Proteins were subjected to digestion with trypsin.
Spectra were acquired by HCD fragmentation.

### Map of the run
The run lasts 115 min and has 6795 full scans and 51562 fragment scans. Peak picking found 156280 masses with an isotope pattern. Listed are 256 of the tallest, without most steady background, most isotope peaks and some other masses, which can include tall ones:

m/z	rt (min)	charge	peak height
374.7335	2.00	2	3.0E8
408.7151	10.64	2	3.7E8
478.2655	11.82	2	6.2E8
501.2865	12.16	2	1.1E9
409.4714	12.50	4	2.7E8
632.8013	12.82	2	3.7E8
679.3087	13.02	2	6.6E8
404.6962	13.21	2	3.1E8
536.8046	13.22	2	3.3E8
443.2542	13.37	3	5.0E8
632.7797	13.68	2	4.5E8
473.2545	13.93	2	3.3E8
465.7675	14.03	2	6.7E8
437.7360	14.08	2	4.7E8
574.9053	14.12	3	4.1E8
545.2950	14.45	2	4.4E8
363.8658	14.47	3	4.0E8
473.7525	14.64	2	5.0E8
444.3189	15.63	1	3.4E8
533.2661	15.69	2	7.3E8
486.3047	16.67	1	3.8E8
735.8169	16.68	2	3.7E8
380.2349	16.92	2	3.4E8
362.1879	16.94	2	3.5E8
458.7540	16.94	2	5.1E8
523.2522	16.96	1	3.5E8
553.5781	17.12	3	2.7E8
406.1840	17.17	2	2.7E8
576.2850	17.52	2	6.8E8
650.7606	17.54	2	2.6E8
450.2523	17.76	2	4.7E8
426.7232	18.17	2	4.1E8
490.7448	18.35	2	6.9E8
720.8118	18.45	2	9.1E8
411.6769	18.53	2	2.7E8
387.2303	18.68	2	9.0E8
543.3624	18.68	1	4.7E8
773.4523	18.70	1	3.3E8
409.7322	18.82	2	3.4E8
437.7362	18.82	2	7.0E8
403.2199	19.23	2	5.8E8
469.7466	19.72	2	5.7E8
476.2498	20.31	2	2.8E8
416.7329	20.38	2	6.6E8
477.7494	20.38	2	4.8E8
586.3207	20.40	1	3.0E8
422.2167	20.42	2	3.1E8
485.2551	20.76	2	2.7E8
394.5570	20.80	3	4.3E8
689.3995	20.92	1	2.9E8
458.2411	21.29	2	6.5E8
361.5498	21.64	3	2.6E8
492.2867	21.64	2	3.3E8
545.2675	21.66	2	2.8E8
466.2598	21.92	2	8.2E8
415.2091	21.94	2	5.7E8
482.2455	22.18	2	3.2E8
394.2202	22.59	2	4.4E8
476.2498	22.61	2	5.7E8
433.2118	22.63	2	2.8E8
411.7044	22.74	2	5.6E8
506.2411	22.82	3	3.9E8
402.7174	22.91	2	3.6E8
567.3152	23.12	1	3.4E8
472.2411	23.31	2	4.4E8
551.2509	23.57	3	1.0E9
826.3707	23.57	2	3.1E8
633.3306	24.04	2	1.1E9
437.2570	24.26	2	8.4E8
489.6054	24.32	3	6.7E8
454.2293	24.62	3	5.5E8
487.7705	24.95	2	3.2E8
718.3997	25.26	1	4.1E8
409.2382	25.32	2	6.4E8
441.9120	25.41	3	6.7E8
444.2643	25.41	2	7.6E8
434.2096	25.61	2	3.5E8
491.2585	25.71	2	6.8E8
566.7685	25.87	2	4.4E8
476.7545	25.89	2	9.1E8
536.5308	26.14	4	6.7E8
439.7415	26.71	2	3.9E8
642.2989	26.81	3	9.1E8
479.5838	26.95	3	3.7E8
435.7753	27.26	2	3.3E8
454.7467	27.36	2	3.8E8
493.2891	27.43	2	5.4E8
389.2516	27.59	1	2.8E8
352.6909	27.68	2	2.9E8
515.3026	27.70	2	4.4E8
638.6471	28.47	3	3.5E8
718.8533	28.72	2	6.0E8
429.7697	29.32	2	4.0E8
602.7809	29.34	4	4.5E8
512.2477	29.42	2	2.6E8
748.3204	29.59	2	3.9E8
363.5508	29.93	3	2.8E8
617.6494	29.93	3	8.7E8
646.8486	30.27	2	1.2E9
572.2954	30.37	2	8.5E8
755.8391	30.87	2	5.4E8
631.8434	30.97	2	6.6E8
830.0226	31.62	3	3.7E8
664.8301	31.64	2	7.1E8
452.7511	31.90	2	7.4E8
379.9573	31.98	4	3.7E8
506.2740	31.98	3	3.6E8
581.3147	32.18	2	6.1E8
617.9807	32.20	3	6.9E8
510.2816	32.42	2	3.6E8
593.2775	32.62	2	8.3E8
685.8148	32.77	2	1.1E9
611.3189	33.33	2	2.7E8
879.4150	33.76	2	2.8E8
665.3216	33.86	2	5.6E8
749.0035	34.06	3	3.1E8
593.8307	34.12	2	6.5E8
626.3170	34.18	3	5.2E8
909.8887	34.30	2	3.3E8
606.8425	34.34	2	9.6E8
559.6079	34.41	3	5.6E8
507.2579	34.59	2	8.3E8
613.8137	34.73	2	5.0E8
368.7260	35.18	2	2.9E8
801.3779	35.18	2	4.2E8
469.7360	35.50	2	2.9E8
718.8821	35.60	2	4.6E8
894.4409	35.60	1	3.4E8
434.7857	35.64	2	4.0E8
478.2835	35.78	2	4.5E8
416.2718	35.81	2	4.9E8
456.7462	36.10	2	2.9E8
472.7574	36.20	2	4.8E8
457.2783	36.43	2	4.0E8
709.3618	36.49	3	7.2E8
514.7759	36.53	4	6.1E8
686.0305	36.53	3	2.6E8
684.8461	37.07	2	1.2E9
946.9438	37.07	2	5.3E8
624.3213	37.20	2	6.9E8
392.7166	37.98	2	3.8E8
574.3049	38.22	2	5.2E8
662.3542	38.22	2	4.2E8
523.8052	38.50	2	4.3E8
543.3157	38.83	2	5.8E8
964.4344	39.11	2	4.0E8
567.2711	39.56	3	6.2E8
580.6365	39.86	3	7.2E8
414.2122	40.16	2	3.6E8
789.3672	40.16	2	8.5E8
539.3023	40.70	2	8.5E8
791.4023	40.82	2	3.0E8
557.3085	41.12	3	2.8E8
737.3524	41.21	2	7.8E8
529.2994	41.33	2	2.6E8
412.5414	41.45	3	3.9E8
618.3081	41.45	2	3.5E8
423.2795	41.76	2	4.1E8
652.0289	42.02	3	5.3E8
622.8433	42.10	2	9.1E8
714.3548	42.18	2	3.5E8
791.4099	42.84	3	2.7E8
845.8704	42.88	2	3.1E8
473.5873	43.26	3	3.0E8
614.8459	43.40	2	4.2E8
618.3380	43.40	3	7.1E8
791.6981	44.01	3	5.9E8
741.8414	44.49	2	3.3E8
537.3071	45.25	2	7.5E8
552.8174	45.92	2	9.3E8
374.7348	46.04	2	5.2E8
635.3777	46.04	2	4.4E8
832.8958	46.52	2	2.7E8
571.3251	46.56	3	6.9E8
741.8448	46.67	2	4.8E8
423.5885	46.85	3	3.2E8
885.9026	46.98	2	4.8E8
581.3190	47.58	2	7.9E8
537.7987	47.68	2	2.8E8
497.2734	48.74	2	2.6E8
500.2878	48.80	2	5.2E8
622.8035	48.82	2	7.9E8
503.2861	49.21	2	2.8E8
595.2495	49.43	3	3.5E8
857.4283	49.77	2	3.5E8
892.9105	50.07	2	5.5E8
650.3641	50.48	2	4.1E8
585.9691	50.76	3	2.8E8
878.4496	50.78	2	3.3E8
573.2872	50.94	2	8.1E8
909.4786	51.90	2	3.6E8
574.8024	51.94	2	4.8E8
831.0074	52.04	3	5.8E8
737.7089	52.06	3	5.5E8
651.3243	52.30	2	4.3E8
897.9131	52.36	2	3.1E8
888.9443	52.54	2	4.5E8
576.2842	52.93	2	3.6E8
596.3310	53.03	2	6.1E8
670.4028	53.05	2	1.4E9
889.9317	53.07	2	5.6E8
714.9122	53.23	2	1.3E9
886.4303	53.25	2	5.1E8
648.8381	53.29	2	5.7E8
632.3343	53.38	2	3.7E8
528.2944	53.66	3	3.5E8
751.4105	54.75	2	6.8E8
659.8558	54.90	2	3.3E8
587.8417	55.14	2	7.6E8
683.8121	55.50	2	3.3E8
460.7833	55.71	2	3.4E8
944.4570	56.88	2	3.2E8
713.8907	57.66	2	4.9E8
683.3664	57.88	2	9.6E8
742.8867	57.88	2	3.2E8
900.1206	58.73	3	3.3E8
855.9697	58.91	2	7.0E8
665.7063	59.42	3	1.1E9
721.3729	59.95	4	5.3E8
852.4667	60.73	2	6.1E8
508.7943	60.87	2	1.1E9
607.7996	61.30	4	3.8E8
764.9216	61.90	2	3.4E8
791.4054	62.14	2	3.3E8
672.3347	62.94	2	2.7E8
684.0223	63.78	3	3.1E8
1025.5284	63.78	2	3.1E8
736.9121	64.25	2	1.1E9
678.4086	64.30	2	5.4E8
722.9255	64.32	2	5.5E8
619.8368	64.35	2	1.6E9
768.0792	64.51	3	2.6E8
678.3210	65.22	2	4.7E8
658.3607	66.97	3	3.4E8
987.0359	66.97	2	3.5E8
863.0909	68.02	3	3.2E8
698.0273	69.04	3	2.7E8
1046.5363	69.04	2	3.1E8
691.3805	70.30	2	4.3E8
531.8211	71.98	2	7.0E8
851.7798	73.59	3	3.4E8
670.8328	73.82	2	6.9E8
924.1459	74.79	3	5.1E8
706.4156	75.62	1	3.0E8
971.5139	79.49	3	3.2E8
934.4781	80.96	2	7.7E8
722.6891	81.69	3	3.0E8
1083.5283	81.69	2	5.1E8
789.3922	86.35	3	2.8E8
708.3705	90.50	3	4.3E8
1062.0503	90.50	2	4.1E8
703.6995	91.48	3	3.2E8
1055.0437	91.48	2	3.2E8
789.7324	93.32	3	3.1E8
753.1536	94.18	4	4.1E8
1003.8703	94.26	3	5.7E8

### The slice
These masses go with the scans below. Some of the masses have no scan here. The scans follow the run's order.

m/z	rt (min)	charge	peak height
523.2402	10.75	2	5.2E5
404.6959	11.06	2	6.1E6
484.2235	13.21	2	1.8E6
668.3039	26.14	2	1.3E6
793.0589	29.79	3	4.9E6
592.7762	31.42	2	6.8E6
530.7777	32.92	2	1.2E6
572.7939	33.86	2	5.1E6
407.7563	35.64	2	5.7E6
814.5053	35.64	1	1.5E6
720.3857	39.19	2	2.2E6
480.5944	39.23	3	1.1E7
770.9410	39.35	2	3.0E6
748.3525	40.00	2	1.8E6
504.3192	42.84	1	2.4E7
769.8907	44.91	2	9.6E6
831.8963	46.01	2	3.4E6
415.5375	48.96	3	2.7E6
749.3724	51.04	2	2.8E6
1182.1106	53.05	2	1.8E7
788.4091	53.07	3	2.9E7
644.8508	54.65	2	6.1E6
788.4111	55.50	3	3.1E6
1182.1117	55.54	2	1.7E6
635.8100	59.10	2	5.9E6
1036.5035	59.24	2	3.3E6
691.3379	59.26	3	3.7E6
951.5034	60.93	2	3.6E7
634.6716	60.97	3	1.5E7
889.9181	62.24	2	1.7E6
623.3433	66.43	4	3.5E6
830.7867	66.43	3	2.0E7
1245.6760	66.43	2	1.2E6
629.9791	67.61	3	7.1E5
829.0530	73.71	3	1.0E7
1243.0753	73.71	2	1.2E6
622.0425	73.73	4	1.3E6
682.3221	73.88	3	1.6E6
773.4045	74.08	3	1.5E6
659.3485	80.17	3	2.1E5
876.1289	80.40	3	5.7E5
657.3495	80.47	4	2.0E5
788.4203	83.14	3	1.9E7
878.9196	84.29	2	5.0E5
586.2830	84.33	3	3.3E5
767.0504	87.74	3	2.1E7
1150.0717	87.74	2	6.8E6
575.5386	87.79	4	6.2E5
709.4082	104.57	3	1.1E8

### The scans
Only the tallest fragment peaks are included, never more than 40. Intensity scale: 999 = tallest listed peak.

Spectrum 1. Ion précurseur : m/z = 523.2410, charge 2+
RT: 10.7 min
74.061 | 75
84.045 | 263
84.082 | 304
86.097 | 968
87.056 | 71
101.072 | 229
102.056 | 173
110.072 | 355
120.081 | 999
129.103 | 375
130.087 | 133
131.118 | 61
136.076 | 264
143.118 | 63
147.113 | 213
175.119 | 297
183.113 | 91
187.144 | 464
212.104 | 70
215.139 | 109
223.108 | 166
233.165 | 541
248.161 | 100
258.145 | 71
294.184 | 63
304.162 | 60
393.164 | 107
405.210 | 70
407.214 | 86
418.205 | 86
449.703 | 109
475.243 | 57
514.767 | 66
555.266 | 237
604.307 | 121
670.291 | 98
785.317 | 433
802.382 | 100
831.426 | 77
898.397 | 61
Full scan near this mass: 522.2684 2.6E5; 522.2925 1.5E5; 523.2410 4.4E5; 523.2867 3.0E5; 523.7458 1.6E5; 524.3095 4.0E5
Match: FIDDHNER - 0.99
Labelled peaks:
175.119: y1
304.162: y2
418.205: y3
555.266: y4
670.291: y5
785.317: y6
393.164: y6^2
898.397: y7
449.703: y7^2
233.165: a2
84.045: E-H2O immonium
86.097: L/I immonium
87.056: N immonium
102.056: E immonium
110.072: H immonium
120.081: F immonium

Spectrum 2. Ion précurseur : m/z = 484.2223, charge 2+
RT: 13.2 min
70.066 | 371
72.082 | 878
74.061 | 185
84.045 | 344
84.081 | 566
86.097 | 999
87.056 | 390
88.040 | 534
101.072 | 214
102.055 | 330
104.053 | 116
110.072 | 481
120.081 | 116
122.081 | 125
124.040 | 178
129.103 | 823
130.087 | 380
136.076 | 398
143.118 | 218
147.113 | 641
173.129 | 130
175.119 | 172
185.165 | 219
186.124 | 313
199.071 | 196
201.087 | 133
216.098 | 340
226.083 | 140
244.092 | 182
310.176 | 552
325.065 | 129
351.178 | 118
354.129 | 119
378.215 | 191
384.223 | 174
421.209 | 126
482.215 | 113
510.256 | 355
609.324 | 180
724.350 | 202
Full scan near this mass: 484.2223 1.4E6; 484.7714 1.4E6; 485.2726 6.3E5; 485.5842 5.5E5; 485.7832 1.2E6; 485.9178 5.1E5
Match: NEDVAEYK - 0.99
Labelled peaks:
147.113: y1
310.176: y2
510.256: y4
609.324: y5
724.350: y6
244.092: b2
129.103: y1-H2O
130.087: y1-NH3
421.209: y3-H2O
226.083: b2-H2O
87.056: a1
216.098: a2
72.082: V immonium
84.045: E-H2O immonium
84.081: K-NH3 immonium
88.040: D immonium
102.055: E immonium
136.076: Y immonium

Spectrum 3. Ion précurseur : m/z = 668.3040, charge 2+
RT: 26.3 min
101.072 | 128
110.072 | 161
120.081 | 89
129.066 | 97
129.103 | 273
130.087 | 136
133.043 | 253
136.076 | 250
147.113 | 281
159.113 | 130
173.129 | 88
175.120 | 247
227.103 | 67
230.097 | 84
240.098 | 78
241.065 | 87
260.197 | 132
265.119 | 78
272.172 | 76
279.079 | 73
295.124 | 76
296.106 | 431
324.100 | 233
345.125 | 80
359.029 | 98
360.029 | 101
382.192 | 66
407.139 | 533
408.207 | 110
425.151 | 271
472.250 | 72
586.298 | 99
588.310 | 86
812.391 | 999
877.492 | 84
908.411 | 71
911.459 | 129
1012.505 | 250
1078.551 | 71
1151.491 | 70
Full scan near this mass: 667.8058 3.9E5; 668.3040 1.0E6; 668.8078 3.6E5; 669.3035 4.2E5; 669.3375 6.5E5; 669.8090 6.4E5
Match: C[Carbamidomethyl]YTVPENPAER - 0.99
Labelled peaks:
175.120: y1
472.250: y4
586.298: y5
812.391: y7
911.459: y8
1012.505: y9
324.100: b2
425.151: b3
407.139: b3-H2O
133.043: a1
296.106: a2
227.103: internal PE
265.119: internal YT
136.076: Y immonium

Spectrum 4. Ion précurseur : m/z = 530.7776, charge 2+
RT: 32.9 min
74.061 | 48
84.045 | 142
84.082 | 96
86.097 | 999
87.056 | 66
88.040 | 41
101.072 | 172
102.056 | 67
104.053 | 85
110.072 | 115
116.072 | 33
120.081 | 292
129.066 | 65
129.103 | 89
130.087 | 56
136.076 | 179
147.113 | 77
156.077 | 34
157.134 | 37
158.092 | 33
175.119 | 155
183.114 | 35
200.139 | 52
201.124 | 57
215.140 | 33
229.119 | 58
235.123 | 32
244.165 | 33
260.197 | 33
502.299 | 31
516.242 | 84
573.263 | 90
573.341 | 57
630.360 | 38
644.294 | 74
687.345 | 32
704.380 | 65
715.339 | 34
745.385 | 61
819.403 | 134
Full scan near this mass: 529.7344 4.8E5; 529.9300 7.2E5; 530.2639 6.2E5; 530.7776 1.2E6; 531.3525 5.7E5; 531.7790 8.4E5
Match: GAIDMANQLK - 0.99
Labelled peaks:
147.113: y1
260.197: y2
502.299: y4
573.341: y5
704.380: y6
819.403: y7
129.066: b2
129.103: y1-H2O
130.087: y1-NH3
687.345: y6-NH3
101.072: a2
201.124: internal ID-CO
229.119: internal ID
84.045: Q-NH3 immonium
84.082: K-NH3 immonium
86.097: L/I immonium
87.056: N immonium
88.040: D immonium
104.053: M immonium

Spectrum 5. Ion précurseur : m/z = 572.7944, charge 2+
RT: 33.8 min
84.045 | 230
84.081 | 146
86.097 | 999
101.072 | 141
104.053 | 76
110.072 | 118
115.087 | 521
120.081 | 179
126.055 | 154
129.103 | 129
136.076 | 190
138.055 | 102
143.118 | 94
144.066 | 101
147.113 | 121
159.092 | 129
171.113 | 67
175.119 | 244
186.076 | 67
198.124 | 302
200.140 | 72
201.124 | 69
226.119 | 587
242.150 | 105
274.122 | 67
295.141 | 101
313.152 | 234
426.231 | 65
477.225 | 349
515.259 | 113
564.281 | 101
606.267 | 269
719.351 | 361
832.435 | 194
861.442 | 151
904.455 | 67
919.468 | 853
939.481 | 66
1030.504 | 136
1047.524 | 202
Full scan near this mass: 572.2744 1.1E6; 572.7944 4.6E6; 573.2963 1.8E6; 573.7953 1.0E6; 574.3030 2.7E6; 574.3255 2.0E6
Match: PQSLLEGMNR - 0.99
Labelled peaks:
175.119: y1
477.225: y4
606.267: y5
719.351: y6
832.435: y7
919.468: y8
1047.524: y9
226.119: b2
313.152: b3
426.231: b4
1030.504: y9-NH3
515.259: y9-H2O^2
295.141: b3-H2O
198.124: a2
564.281: precursor-NH3^2
201.124: internal SL
84.045: E-H2O immonium
86.097: L/I immonium
101.072: Q immonium
104.053: M immonium

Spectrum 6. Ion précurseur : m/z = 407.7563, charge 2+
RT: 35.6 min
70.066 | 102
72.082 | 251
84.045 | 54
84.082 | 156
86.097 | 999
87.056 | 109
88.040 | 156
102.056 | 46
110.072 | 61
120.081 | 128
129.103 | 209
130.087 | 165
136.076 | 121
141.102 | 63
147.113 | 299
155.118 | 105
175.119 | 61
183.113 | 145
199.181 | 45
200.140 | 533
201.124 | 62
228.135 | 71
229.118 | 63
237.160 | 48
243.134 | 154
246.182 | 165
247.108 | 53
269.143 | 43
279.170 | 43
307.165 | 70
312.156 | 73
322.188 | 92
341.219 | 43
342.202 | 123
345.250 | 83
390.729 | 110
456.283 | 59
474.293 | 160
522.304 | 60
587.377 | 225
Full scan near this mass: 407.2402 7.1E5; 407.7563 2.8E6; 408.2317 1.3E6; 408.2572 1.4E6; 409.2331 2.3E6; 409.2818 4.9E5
Match: NLLEVVK - 0.99
Labelled peaks:
147.113: y1
246.182: y2
345.250: y3
474.293: y4
587.377: y5
228.135: b2
341.219: b3
129.103: y1-H2O
130.087: y1-NH3
456.283: y4-H2O
87.056: a1
200.140: a2
201.124: internal EV-CO
229.118: internal EV
243.134: internal LE
342.202: internal LEV
72.082: V immonium
84.045: E-H2O immonium
84.082: K-NH3 immonium
86.097: L/I immonium
102.056: E immonium

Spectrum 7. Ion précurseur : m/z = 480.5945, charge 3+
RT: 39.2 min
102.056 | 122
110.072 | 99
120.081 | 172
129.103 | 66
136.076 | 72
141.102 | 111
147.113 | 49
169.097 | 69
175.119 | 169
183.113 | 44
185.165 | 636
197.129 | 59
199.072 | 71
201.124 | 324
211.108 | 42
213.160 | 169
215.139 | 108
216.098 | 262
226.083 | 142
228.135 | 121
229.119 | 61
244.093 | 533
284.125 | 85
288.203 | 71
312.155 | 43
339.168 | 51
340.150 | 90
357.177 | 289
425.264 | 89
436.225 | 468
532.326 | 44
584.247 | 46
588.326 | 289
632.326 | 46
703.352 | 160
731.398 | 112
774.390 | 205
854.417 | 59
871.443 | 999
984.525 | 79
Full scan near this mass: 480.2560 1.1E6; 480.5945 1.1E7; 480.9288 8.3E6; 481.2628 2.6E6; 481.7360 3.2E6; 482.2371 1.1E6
Match: VLNELPADYHLR - 0.99
Labelled peaks:
175.119: y1
288.203: y2
425.264: y3
588.326: y4
703.352: y5
774.390: y6
871.443: y7
436.225: y7^2
984.525: y8
213.160: b2
854.417: y7-NH3
185.165: a2
141.102: internal PA-CO
169.097: internal PA
216.098: internal NE-CO
226.083: internal NE-H2O
228.135: internal LN
244.093: internal NE
284.125: internal PAD
339.168: internal LNE-H2O
357.177: internal LNE
584.247: internal PADYH
102.056: E immonium
110.072: H immonium
136.076: Y immonium

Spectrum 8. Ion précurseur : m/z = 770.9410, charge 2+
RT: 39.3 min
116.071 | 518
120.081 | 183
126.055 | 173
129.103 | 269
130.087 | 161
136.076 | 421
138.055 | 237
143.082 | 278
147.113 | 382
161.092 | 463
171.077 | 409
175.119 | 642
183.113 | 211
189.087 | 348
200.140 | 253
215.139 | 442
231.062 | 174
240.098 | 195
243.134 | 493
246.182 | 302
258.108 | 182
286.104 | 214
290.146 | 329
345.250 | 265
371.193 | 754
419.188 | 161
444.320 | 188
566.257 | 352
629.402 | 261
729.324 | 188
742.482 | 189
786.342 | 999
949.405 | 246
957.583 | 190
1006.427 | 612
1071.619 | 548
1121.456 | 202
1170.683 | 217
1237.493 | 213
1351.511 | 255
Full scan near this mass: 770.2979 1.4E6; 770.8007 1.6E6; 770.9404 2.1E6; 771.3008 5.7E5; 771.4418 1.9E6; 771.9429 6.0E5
Match: IEQVNNTINAVVVK - 0.99
Labelled peaks:
147.113: y1
246.182: y2
345.250: y3
444.320: y4
629.402: y6
742.482: y7
957.583: y9
1071.619: y10
1170.683: y11
243.134: b2
371.193: b3
129.103: y1-H2O
130.087: y1-NH3
215.139: a2
Looks chimeric with: STDDDGYGYFEDR [z=2] - y1 175.119, b2 189.087, y2 290.146, y3 419.188, y4 566.257, y5 729.324, y6 786.342, y7 949.405, y8 1006.427, y9 1121.456, y11 1351.511

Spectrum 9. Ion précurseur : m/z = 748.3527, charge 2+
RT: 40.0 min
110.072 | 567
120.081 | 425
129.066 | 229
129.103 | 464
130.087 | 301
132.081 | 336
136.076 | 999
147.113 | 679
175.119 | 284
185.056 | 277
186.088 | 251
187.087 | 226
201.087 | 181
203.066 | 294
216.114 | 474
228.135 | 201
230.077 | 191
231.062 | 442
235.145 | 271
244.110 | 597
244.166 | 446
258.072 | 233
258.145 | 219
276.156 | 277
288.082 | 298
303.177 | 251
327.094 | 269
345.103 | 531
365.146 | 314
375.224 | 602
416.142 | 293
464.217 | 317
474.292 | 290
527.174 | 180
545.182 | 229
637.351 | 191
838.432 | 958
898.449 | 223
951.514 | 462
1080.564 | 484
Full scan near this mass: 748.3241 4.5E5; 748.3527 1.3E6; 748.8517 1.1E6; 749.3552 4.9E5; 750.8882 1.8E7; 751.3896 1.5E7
Match: DDGGAEISNYVVEK - 0.99
Labelled peaks:
147.113: y1
276.156: y2
375.224: y3
474.292: y4
637.351: y5
838.432: y7
951.514: y8
1080.564: y9
231.062: b2
288.082: b3
345.103: b4
416.142: b5
545.182: b6
129.103: y1-H2O
130.087: y1-NH3
258.145: y2-H2O
327.094: b4-H2O
527.174: b6-H2O
203.066: a2
129.066: internal GA
186.088: internal GGA
201.087: internal AE
230.077: internal DGG
365.146: internal SNY
464.217: internal SNYV
136.076: Y immonium

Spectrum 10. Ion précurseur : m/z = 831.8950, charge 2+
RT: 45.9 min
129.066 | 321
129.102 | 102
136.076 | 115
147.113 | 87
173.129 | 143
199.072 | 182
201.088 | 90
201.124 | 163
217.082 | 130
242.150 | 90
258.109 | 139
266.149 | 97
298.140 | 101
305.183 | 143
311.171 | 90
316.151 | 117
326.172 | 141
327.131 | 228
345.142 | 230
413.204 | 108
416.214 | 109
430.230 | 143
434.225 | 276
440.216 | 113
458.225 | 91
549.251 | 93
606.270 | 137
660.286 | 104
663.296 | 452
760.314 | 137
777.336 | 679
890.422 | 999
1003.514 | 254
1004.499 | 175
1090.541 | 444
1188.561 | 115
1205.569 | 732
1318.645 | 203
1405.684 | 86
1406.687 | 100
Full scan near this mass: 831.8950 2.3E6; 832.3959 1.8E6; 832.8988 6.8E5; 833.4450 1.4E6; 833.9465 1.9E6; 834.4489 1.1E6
Match: GAESLDSIINGGDEGTK - 0.99
Labelled peaks:
147.113: y1
305.183: y3
434.225: y4
549.251: y5
606.270: y6
663.296: y7
777.336: y8
890.422: y9
1003.514: y10
1090.541: y11
1205.569: y12
1318.645: y13
1405.684: y14
129.066: b2
258.109: b3
345.142: b4
458.225: b5
660.286: b7
129.102: y1-H2O
416.214: y4-H2O
760.314: y8-NH3
327.131: b4-H2O
440.216: b5-H2O
430.230: a5
173.129: internal SL-CO
199.072: internal ES-H2O
201.088: internal AE
201.124: internal SL
217.082: internal ES
298.140: internal SLD-H2O
316.151: internal SLD
1406.687: y14 iso1

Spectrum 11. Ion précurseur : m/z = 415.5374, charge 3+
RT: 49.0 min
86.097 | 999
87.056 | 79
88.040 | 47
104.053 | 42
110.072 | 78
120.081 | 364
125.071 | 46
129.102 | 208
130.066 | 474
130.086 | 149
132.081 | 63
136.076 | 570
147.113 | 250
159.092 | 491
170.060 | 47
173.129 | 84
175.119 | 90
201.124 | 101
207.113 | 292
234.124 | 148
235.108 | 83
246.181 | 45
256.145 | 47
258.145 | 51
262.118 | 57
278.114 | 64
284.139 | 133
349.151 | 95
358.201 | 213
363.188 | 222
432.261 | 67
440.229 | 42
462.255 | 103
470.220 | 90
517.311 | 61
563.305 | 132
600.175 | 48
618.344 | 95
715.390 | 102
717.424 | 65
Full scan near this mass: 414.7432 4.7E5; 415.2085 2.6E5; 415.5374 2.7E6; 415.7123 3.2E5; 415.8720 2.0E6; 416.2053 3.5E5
Match: AYNFWTVSEK - 0.99
Labelled peaks:
147.113: y1
363.188: y3
462.255: y4
563.305: y5
235.108: b2
349.151: b3
129.102: y1-H2O
130.086: y1-NH3
258.145: y2-H2O
207.113: a2
173.129: internal TV-CO
201.124: internal TV
234.124: internal NF-CO
262.118: internal NF
278.114: internal YN
87.056: N immonium
120.081: F immonium
136.076: Y immonium
159.092: W immonium

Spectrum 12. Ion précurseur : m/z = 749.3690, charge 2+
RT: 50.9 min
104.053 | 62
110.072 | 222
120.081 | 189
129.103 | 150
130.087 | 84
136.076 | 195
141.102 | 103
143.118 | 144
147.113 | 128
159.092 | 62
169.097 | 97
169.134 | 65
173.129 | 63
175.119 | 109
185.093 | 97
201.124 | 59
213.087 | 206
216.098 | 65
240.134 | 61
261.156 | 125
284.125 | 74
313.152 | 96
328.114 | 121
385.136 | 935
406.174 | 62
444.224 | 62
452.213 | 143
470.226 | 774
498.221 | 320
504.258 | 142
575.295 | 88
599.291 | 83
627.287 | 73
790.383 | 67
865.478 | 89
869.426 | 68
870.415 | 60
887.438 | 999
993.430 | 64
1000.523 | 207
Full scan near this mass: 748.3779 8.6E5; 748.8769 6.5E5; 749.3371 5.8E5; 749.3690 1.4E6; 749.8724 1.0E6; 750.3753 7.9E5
Match: [Gln->pyro-Glu]-QTDGIIPSQAGWNK - 0.99
Labelled peaks:
147.113: y1
261.156: y2
504.258: y4
575.295: y5
790.383: y7
887.438: y8
444.224: y8^2
1000.523: y9
213.087: b2
328.114: b3
385.136: b4
498.221: b5
129.103: y1-H2O
130.087: y1-NH3
869.426: y8-H2O
870.415: y8-NH3
185.093: a2
470.226: a5
216.098: internal SQ
313.152: internal PSQ
627.287: internal PSQAGW
159.092: W immonium

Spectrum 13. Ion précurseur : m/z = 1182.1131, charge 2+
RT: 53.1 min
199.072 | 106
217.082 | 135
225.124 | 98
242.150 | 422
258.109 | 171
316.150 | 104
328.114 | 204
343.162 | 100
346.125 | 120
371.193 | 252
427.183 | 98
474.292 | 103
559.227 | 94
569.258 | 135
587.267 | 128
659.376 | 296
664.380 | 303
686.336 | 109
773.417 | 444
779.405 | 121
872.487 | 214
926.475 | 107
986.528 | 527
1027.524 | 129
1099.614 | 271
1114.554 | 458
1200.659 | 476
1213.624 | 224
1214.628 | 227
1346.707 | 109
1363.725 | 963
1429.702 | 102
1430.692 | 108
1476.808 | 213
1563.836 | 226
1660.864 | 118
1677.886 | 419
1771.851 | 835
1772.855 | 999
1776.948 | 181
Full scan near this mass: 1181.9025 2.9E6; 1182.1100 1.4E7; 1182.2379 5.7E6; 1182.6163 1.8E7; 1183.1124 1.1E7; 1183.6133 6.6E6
Match: LQESEVNSIYTLNVNGQEVVK - 0.99
Labelled peaks:
474.292: y4
659.376: y6
773.417: y7
872.487: y8
986.528: y9
1099.614: y10
1200.659: y11
1363.725: y12
1476.808: y13
1563.836: y14
1677.886: y15
1776.948: y16
242.150: b2
371.193: b3
587.267: b5
686.336: b6
1346.707: y12-NH3
1660.864: y15-NH3
225.124: b2-NH3
569.258: b5-H2O
199.072: internal ES-H2O
217.082: internal ES
258.109: internal QE
316.150: internal SEV
328.114: internal ESE-H2O
343.162: internal EVN
346.125: internal ESE

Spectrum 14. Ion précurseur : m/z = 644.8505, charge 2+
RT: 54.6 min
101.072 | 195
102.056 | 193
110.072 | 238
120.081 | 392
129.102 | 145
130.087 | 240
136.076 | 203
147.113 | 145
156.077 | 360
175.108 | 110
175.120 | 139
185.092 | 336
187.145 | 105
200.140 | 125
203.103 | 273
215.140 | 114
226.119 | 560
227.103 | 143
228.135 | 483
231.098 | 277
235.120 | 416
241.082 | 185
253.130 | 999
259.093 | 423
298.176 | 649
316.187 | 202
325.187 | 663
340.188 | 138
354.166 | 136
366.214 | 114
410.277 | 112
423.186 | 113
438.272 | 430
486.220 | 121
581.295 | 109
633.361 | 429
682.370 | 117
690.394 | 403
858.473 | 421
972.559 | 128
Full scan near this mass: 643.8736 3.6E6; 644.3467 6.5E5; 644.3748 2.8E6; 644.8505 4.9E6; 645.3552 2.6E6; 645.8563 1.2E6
Match: EEINLPQVIPH - 0.99
Labelled peaks:
156.077: y1
253.130: y2
366.214: y3
690.394: y6
259.093: b2
486.220: b4
235.120: y2-H2O
241.082: b2-H2O
354.166: b3-H2O
581.295: b5-H2O
102.056: a1
231.098: a2
325.187: internal NLP
438.272: internal INLP
101.072: Q immonium
110.072: H immonium

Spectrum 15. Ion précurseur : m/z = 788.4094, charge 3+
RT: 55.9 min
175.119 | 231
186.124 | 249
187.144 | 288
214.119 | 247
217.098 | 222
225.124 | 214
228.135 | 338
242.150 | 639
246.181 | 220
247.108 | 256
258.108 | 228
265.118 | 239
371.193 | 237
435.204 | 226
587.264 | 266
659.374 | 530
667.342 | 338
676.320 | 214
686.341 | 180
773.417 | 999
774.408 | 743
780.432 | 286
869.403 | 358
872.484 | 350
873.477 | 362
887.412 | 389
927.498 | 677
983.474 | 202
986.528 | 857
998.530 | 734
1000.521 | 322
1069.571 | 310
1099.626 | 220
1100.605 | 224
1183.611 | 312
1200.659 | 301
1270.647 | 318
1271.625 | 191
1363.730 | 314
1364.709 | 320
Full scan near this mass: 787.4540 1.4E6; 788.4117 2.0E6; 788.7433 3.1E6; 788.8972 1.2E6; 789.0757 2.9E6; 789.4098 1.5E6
The same neutral mass as scan 13, at another charge, but 3 min later. Recurring here: scan 13's b5, b6, y6, y7, y8, y9, y11 and y12.
Match: LQESEVNSIYTLNVNGQEVVK - 0.99
Labelled peaks:
246.181: y2
659.374: y6
773.417: y7
872.484: y8
986.528: y9
1200.659: y11
1363.730: y12
242.150: b2
371.193: b3
587.264: b5
686.341: b6
887.412: b8
225.124: b2-NH3
869.403: b8-H2O
983.474: b9-NH3
186.124: internal VN-CO
214.119: internal VN
228.135: internal LN
247.108: internal YT-H2O
258.108: internal QE
265.118: internal YT

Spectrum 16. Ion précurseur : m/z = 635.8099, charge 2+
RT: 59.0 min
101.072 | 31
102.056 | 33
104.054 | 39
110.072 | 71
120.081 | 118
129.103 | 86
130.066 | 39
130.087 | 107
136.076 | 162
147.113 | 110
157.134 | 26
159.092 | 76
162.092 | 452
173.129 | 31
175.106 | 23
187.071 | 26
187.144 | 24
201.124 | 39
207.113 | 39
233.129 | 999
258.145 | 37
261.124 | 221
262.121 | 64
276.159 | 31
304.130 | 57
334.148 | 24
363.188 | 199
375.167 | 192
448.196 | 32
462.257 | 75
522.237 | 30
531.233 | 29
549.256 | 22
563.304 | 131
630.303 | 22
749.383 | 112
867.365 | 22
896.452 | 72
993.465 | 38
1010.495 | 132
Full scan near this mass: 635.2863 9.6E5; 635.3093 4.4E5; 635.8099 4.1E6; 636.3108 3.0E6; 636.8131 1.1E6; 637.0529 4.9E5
Relative to scan 11, the neutral mass is about 26.01 Da heavier. Recurring here: scan 11's y1, y3, y4 and y5. Moved by the same mass: that scan's b2 to 261.124, b3 to 375.167.
Match: [Delta:H(2)C(2)]-AYNFWTVSEK - 0.80
Labelled peaks:
147.113: y1
276.159: y2
363.188: y3
462.257: y4
563.304: y5
749.383: y6
896.452: y7
1010.495: y8
261.124: b2
375.167: b3
522.237: b4
129.103: y1-H2O
130.087: y1-NH3
258.145: y2-H2O
993.465: y8-NH3
233.129: a2
173.129: internal TV-CO
201.124: internal TV
262.121: internal NF
448.196: internal NFW
102.056: E immonium
120.081: F immonium
136.076: Y immonium
159.092: W immonium

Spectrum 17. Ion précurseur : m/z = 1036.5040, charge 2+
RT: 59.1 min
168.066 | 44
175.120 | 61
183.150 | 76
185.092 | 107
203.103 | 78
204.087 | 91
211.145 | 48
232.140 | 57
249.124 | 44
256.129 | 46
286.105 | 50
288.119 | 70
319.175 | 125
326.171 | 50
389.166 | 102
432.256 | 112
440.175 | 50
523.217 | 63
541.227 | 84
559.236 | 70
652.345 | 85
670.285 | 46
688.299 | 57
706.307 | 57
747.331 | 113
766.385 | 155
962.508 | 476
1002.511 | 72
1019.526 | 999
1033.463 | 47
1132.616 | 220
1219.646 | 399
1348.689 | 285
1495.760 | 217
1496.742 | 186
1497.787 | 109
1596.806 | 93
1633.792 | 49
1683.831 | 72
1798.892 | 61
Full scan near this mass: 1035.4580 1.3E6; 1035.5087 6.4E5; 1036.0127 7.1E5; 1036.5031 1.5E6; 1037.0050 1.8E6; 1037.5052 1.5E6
Match: TTADSTFESLGPVNGYLSGR - 0.99
Labelled peaks:
175.120: y1
232.140: y2
319.175: y3
432.256: y4
652.345: y6
766.385: y7
962.508: y9
1019.526: y10
1132.616: y11
1219.646: y12
1348.689: y13
1495.760: y14
1596.806: y15
1683.831: y16
203.103: b2
389.166: b4
1002.511: y10-NH3
185.092: b2-H2O
256.129: b3-H2O
559.236: b6-H2O
706.307: b7-H2O
249.124: internal TF
288.119: internal TAD

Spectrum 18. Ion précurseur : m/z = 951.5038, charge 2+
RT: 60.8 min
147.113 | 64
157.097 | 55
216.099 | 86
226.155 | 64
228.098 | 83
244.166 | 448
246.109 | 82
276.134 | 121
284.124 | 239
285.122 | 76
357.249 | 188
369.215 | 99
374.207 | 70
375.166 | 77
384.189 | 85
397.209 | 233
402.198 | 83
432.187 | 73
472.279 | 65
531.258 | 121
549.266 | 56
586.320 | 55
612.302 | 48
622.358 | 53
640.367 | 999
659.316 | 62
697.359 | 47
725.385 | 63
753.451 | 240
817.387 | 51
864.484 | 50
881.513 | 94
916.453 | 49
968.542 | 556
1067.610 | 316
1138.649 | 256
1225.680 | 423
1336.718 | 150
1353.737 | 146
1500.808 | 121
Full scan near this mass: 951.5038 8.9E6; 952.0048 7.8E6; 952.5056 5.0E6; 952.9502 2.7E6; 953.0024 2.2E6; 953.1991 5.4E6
Match: GVSGTFQSAVSQLPADLPK - 0.99
Labelled peaks:
147.113: y1
244.166: y2
357.249: y3
472.279: y4
640.367: y6
753.451: y7
881.513: y8
968.542: y9
1067.610: y10
1138.649: y11
1225.680: y12
1353.737: y13
1500.808: y14
157.097: b2
402.198: b5
549.266: b6
226.155: y2-H2O
622.358: y6-H2O
864.484: y8-NH3
1336.718: y13-NH3
384.189: b5-H2O
531.258: b6-H2O
659.316: b7-H2O
817.387: b9-H2O
916.453: b10-H2O
374.207: a5
216.099: internal QS
228.098: internal SGT-H2O
246.109: internal SGT
276.134: internal FQ
284.124: internal PAD
397.209: internal LPAD

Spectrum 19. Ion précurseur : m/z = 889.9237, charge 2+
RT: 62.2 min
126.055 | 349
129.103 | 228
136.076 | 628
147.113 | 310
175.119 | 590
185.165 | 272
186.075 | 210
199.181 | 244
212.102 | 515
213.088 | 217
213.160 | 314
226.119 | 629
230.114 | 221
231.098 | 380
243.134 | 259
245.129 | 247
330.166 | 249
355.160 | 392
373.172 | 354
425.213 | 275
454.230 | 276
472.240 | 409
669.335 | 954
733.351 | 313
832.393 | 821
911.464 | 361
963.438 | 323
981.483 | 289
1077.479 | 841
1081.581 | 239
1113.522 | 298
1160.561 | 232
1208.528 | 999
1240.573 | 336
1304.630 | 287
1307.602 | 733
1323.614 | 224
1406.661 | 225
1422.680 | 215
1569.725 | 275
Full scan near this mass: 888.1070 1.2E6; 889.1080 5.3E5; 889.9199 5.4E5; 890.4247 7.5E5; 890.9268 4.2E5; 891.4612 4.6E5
Match: AATEVVMNMYPFYSR - 0.90
Labelled peaks:
175.119: y1
425.213: y3
669.335: y5
832.393: y6
963.438: y7
1077.479: y8
1208.528: y9
1307.602: y10
1406.661: y11
373.172: b4
472.240: b5
226.119: b3-H2O
355.160: b4-H2O
454.230: b5-H2O
213.088: internal TE-H2O
231.098: internal TE
245.129: internal PF
330.166: internal TEV
136.076: Y immonium

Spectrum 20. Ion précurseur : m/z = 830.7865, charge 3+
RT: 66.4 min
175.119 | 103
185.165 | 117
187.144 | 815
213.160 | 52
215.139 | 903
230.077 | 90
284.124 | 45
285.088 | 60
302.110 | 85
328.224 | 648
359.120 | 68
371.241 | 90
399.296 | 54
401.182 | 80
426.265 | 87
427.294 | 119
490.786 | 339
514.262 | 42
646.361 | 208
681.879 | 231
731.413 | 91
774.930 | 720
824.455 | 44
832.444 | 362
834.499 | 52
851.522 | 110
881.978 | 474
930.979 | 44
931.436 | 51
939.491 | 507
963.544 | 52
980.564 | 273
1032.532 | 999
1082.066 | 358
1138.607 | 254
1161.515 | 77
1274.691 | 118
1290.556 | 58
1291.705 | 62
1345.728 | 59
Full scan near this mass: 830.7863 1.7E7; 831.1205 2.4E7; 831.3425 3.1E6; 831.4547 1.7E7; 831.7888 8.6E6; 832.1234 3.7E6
Match: TILVWDVDSVAPVDEGPIGRPVR - 0.99
Labelled peaks:
175.119: y1
371.241: y3
851.522: y8
426.265: y8^2
980.564: y9
490.786: y9^2
1291.705: y12
646.361: y12^2
681.879: y13^2
731.413: y14^2
774.930: y15^2
832.444: y16^2
881.978: y17^2
939.491: y18^2
1032.532: y19^2
1082.066: y20^2
1138.607: y21^2
215.139: b2
328.224: b3
427.294: b4
834.499: y8-NH3
963.544: y9-NH3
1274.691: y12-NH3
1345.728: y13-NH3
930.979: y18-NH3^2
187.144: a2
399.296: a4
185.165: internal LV-CO
213.160: internal LV
284.124: internal EGP
401.182: internal VWD

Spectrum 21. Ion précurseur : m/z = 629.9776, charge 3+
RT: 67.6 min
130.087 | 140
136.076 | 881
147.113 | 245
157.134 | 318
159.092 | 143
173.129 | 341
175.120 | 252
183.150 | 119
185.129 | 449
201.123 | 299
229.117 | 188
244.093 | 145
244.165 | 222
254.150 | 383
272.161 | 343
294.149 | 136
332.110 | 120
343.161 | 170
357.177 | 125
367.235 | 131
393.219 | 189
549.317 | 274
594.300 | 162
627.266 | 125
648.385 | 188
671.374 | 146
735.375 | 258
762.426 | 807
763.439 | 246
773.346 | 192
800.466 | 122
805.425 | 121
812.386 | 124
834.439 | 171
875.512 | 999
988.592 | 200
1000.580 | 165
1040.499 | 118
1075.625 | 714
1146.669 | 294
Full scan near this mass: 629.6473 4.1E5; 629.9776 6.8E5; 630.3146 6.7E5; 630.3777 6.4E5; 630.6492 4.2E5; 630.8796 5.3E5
Match: QISEDAFYVVNEVVM[Oxidation]K selected as M+1 - 0.80
Labelled peaks:
147.113: y1
294.149: y2
393.219: y3
735.375: y6
834.439: y7
130.087: y1-NH3
671.374: y6-CH4SO
627.266: b6-NH3
773.346: b7-H2O
332.110: internal SED
343.161: internal VNE
136.076: Y immonium

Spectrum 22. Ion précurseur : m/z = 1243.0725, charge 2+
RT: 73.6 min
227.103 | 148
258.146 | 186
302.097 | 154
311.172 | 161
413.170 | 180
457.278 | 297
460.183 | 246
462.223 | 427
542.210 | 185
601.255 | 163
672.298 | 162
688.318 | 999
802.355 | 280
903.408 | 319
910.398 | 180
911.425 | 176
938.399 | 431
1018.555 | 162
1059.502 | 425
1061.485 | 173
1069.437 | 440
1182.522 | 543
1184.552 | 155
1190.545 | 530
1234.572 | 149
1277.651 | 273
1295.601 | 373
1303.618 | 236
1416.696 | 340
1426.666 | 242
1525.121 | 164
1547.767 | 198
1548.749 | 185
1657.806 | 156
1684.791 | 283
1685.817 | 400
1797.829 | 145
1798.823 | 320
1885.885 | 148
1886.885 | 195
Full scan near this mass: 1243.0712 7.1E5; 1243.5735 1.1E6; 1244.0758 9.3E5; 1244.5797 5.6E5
Match: DEGWLAEHMLIMGVTNPEGEEK - 0.99
Labelled peaks:
462.223: y4
688.318: y6
802.355: y7
903.408: y8
1059.502: y10
1190.545: y11
1303.618: y12
1416.696: y13
1547.767: y14
1684.791: y15
302.097: b3
601.255: b5
672.298: b6
938.399: b8
1069.437: b9
1182.522: b10
1295.601: b11
1426.666: b12
1797.829: b16
258.146: y2-H2O
910.398: a8
1234.572: precursor-NH3^2
227.103: internal PE
542.210: internal PEGEE

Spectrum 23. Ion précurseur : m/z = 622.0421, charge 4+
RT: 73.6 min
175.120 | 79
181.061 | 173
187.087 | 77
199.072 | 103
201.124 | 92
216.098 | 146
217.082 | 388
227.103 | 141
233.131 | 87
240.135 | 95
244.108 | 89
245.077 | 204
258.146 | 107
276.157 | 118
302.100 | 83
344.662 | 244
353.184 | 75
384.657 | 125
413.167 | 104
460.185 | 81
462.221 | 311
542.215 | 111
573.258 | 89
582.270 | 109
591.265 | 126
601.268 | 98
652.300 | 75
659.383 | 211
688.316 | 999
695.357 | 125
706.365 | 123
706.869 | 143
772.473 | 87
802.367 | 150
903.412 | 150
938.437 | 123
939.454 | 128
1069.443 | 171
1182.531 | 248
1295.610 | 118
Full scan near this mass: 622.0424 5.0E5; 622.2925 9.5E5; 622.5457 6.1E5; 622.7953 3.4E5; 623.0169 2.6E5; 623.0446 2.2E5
Same neutral mass as scan 22, in a different charge state and at about the same time. Recurring here: scan 22's b5, b9, b10, b11, y4, y6, y7 and y8.
Match: DEGWLAEHMLIMGVTNPEGEEK - 0.99
Labelled peaks:
276.157: y2
462.221: y4
591.265: y5
688.316: y6
344.662: y6^2
802.367: y7
903.412: y8
245.077: b2
302.100: b3
601.268: b5
1069.443: b9
1182.531: b10
1295.610: b11
258.146: y2-H2O
573.258: y5-H2O
217.082: a2
201.124: internal VT
216.098: internal TN
227.103: internal PE
244.108: internal GW
413.167: internal PEGE
542.215: internal PEGEE

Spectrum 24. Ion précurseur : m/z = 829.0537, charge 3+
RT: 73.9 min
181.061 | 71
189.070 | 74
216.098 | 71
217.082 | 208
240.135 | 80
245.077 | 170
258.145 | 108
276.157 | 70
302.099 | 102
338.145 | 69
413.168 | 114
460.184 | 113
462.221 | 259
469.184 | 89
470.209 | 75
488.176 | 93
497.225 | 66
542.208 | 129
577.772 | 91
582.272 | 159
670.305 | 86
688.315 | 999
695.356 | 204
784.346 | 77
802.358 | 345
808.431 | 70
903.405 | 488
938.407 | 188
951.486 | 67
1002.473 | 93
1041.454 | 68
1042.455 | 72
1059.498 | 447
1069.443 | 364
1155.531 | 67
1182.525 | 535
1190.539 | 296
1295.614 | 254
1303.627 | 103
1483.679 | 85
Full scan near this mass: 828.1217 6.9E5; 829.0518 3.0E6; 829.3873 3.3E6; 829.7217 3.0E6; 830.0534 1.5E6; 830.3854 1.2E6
The same neutral mass as scan 23, in a different charge state and at about the same time. Shared peaks include scan 23's b9, b10, b11, y2, y4, y6, y7 and y8.
Match: DEGWLAEHMLIMGVTNPEGEEK - 0.99
Labelled peaks:
276.157: y2
462.221: y4
688.315: y6
802.358: y7
903.405: y8
1002.473: y9
1059.498: y10
1190.539: y11
1303.627: y12
245.077: b2
302.099: b3
488.176: b4
938.407: b8
1069.443: b9
1182.525: b10
1295.614: b11
1483.679: b13
258.145: y2-H2O
670.305: y6-H2O
784.346: y7-H2O
217.082: a2
460.184: a4
1041.454: a9
189.070: internal MG
216.098: internal TN
338.145: internal AEH
413.168: internal PEGE
469.184: internal AEHM
542.208: internal PEGEE
1042.455: a9 iso1

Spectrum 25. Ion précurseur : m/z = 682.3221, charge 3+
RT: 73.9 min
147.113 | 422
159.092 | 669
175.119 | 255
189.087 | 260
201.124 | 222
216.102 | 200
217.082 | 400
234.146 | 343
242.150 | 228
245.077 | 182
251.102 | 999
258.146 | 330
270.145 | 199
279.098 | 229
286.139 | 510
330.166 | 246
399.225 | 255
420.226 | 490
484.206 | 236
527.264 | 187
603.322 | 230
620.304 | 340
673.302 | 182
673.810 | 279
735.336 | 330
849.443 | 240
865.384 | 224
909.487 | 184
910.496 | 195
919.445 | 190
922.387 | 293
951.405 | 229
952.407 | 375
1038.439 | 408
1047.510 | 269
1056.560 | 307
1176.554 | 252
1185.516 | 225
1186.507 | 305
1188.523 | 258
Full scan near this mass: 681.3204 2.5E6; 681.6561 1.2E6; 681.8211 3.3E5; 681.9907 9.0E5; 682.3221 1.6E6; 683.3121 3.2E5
Match: DYFMDNSLFQQIEHVR selected as M+3 - 0.60; DYFMDN[Deamidated]SLFQQIEHVR selected as M+2 - 0.10
A deamidated peptide is hard to tell from a heavier isotope of the unmodified one.
Labelled peaks for the leading candidate:
175.119: y1
909.487: y7
1056.560: y8
279.098: b2
251.102: a2
910.496: y7 iso1

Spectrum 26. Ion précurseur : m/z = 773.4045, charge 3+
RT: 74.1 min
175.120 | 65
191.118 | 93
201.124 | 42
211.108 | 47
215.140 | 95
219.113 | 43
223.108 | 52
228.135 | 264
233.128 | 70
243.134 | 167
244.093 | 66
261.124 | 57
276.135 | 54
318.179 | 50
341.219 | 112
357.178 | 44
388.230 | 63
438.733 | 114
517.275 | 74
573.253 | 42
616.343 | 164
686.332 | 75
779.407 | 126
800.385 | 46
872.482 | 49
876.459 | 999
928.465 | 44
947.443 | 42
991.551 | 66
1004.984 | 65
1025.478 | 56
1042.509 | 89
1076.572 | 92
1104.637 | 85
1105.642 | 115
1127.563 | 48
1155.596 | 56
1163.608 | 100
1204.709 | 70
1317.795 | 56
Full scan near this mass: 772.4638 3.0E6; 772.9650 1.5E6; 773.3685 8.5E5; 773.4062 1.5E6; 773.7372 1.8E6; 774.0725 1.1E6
Match: LEINSELENLSSLPYVENVR - 0.99
Labelled peaks:
175.120: y1
388.230: y3
517.275: y4
616.343: y5
779.407: y6
876.459: y7
438.733: y7^2
1076.572: y9
1163.608: y10
243.134: b2
686.332: b6
928.465: b8
1042.509: b9
1155.596: b10
1025.478: b9-NH3
215.140: a2
201.124: internal LS
228.135: internal IN
233.128: internal PY-CO
244.093: internal EN
261.124: internal PY
357.178: internal EIN

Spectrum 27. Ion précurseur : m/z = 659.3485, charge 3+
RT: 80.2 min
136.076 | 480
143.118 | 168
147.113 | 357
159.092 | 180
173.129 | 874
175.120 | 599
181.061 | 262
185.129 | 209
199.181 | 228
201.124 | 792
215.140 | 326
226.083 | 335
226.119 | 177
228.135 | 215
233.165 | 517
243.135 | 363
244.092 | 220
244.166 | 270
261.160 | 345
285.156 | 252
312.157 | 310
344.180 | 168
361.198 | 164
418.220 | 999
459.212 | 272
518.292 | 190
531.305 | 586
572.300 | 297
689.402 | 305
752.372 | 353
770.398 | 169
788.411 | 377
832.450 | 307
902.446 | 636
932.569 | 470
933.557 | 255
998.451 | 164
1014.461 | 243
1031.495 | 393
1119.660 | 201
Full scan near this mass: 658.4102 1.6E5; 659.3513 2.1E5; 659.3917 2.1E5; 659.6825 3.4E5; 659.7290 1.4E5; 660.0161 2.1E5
Match: FLDTIELLENEQIGWR - 0.90
Labelled peaks:
175.120: y1
361.198: y2
418.220: y3
531.305: y4
788.411: y6
902.446: y7
1031.495: y8
261.160: b2
832.450: b7
770.398: y6-H2O
1014.461: y8-NH3
233.165: a2
215.140: internal TI
226.083: internal EN-H2O
243.135: internal IE
244.092: internal EN
344.180: internal TIE
459.212: internal DTIE
159.092: W immonium

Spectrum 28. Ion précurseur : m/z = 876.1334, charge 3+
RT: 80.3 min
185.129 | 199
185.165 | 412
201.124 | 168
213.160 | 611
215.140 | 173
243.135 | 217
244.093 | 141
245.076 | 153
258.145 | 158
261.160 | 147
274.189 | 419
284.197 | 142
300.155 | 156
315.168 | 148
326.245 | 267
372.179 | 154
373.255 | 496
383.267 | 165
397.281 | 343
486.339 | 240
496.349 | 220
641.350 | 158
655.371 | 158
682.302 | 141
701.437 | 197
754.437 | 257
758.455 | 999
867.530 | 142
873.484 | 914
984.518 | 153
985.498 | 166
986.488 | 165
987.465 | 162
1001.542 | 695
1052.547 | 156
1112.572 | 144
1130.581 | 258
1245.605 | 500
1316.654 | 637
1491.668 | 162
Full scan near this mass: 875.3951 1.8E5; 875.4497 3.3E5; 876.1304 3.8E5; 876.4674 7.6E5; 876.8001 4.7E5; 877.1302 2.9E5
Match: VLIAVEELENSLADEQDGSQIVVR - 0.90
Labelled peaks:
274.189: y2
373.255: y3
486.339: y4
701.437: y6
758.455: y7
873.484: y8
1001.542: y9
1130.581: y10
1245.605: y11
1316.654: y12
213.160: b2
326.245: b3
397.281: b4
496.349: b5
754.437: b7
867.530: b8
984.518: y9-NH3
1112.572: y10-H2O
185.165: a2
185.129: internal IA
201.124: internal SL
215.140: internal EL-CO
243.135: internal EL
244.093: internal EN
245.076: internal DE
284.197: internal IAV
300.155: internal AVE
315.168: internal NSL
372.179: internal EEL

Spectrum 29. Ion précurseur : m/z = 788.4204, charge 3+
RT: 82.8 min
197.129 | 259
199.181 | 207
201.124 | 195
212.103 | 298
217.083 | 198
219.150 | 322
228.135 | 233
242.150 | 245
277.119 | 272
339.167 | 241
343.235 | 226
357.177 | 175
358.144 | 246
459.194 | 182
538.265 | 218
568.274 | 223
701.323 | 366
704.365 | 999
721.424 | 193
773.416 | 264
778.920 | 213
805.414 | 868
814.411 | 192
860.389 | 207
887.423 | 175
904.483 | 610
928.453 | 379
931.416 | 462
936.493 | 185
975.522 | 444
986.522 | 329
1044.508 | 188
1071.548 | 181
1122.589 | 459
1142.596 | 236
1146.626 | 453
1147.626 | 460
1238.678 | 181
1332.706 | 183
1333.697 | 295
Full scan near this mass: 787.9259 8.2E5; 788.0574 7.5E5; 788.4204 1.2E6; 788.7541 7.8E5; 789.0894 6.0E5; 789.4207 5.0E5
Match: LLC[Carbamidomethyl]GLGAGLSEAVFAVTPMETVK - 0.90
Labelled peaks:
704.365: y6
805.414: y7
904.483: y8
975.522: y9
1122.589: y10
1071.548: b11
1142.596: b12
199.181: a2
228.135: internal GLG
358.144: internal PME
459.194: internal TPME
Looks chimeric with: QLDAPLFTVWLDR [z=2] - b2 242.150, b3 357.177, y7 936.493, y9 1146.626, y11 1332.706

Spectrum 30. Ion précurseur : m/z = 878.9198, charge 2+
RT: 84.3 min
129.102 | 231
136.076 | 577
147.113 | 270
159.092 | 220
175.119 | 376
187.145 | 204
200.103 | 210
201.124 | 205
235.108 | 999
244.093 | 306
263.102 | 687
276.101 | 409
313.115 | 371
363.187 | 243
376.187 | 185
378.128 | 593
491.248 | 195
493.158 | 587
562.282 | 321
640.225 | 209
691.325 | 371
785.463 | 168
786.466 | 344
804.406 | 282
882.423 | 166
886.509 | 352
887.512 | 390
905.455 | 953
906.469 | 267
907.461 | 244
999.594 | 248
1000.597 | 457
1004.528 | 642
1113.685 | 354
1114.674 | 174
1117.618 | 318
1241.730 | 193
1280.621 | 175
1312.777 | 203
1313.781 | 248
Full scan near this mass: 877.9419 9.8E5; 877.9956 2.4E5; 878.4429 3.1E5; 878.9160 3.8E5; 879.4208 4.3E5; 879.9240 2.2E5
Match: DFDDFLVTLEAQSEK - 0.99
Labelled peaks:
147.113: y1
363.187: y3
491.248: y4
562.282: y5
691.325: y6
804.406: y7
905.455: y8
1004.528: y9
1117.618: y10
263.102: b2
378.128: b3
493.158: b4
640.225: b5
129.102: y1-H2O
235.108: a2
200.103: internal AQ
201.124: internal VT
376.187: internal DFL

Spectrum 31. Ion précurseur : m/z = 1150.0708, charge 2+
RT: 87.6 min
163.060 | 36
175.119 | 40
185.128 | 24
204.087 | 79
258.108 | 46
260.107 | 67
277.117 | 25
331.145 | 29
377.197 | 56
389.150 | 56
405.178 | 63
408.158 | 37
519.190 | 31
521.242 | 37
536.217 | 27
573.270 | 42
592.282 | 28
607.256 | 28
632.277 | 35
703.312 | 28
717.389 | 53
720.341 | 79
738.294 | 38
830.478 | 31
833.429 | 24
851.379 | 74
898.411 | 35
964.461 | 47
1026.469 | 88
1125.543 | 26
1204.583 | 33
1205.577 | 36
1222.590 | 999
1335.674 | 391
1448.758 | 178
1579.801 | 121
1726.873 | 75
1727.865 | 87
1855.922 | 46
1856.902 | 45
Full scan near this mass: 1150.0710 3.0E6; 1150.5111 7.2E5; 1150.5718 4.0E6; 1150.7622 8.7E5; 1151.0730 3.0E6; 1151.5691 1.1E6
Match: LAMQEFMILPVGASSFAEAMR - 0.99
Labelled peaks:
175.119: y1
377.197: y3
898.411: y8
1026.469: y10
1125.543: y11
1222.590: y12
1335.674: y13
1448.758: y14
1579.801: y15
1726.873: y16
1855.922: y17
185.128: b2
573.270: b5
720.341: b6
851.379: b7
964.461: b8
1204.583: y12-H2O
703.312: b6-NH3
258.108: internal QE
260.107: internal MQ
277.117: internal EF
331.145: internal AMQ
389.150: internal MQE
405.178: internal QEF
408.158: internal EFM
521.242: internal EFMI
536.217: internal MQEF
1205.577: y12-H2O iso1
1727.865: y16 iso1

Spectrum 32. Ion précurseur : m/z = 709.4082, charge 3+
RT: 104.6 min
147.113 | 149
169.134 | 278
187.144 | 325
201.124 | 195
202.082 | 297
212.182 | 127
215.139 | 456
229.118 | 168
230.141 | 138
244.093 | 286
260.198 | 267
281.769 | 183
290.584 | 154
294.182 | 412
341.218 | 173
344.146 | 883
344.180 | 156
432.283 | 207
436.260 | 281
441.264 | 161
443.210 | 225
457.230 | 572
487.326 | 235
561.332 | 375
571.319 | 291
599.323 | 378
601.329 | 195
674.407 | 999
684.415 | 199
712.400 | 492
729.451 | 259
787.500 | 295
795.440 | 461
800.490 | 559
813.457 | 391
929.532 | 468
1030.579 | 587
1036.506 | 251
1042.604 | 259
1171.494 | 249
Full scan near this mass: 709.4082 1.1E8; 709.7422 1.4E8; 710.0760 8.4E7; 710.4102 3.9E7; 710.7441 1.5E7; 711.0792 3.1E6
Match: IDDLLVTLSNLEAEINLLK - 0.99
Labelled peaks:
147.113: y1
260.198: y2
187.144: y3^2
487.326: y4
729.451: y6
800.490: y7
929.532: y8
229.118: b2
344.146: b3
457.230: b4
201.124: a2
341.218: internal INL

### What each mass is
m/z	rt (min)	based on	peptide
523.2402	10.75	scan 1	FIDDHNER
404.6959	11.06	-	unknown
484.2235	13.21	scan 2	NEDVAEYK
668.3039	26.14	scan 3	C[Carbamidomethyl]YTVPENPAER
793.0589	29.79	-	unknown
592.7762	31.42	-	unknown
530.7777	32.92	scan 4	GAIDMANQLK
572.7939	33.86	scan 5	PQSLLEGMNR
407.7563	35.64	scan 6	NLLEVVK
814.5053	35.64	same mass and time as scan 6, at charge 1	NLLEVVK
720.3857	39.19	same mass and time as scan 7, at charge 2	VLNELPADYHLR
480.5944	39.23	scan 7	VLNELPADYHLR
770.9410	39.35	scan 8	IEQVNNTINAVVVK
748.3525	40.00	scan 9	DDGGAEISNYVVEK
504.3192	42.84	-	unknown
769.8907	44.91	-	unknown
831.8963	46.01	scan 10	GAESLDSIINGGDEGTK
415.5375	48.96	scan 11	AYNFWTVSEK
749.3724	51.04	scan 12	[Gln->pyro-Glu]-QTDGIIPSQAGWNK
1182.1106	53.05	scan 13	LQESEVNSIYTLNVNGQEVVK
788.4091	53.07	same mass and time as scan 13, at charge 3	LQESEVNSIYTLNVNGQEVVK
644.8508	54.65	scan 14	EEINLPQVIPH
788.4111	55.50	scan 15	LQESEVNSIYTLNVNGQEVVK
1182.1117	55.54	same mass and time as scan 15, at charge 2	LQESEVNSIYTLNVNGQEVVK
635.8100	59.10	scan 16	[Delta:H(2)C(2)]-AYNFWTVSEK (uncertain)
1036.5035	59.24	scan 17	TTADSTFESLGPVNGYLSGR
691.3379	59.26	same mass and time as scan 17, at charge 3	TTADSTFESLGPVNGYLSGR
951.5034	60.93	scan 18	GVSGTFQSAVSQLPADLPK
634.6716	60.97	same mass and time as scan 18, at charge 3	GVSGTFQSAVSQLPADLPK
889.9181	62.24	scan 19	AATEVVMNMYPFYSR
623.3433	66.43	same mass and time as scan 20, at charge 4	TILVWDVDSVAPVDEGPIGRPVR
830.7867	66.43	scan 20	TILVWDVDSVAPVDEGPIGRPVR
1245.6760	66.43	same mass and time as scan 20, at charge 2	TILVWDVDSVAPVDEGPIGRPVR
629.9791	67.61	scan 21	QISEDAFYVVNEVVM[Oxidation]K selected as M+1 (uncertain)
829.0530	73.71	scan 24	DEGWLAEHMLIMGVTNPEGEEK
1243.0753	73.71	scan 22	DEGWLAEHMLIMGVTNPEGEEK
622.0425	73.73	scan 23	DEGWLAEHMLIMGVTNPEGEEK
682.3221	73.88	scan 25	DYFMDNSLFQQIEHVR selected as M+3 (uncertain)
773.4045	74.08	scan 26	LEINSELENLSSLPYVENVR
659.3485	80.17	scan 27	FLDTIELLENEQIGWR
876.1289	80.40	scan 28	VLIAVEELENSLADEQDGSQIVVR
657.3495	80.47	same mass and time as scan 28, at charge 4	VLIAVEELENSLADEQDGSQIVVR
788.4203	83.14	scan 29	LLC[Carbamidomethyl]GLGAGLSEAVFAVTPMETVK
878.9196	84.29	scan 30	DFDDFLVTLEAQSEK
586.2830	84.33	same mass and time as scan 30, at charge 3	DFDDFLVTLEAQSEK
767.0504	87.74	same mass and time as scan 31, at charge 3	LAMQEFMILPVGASSFAEAMR
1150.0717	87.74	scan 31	LAMQEFMILPVGASSFAEAMR
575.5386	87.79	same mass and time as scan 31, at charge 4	LAMQEFMILPVGASSFAEAMR
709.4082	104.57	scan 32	IDDLLVTLSNLEAEINLLK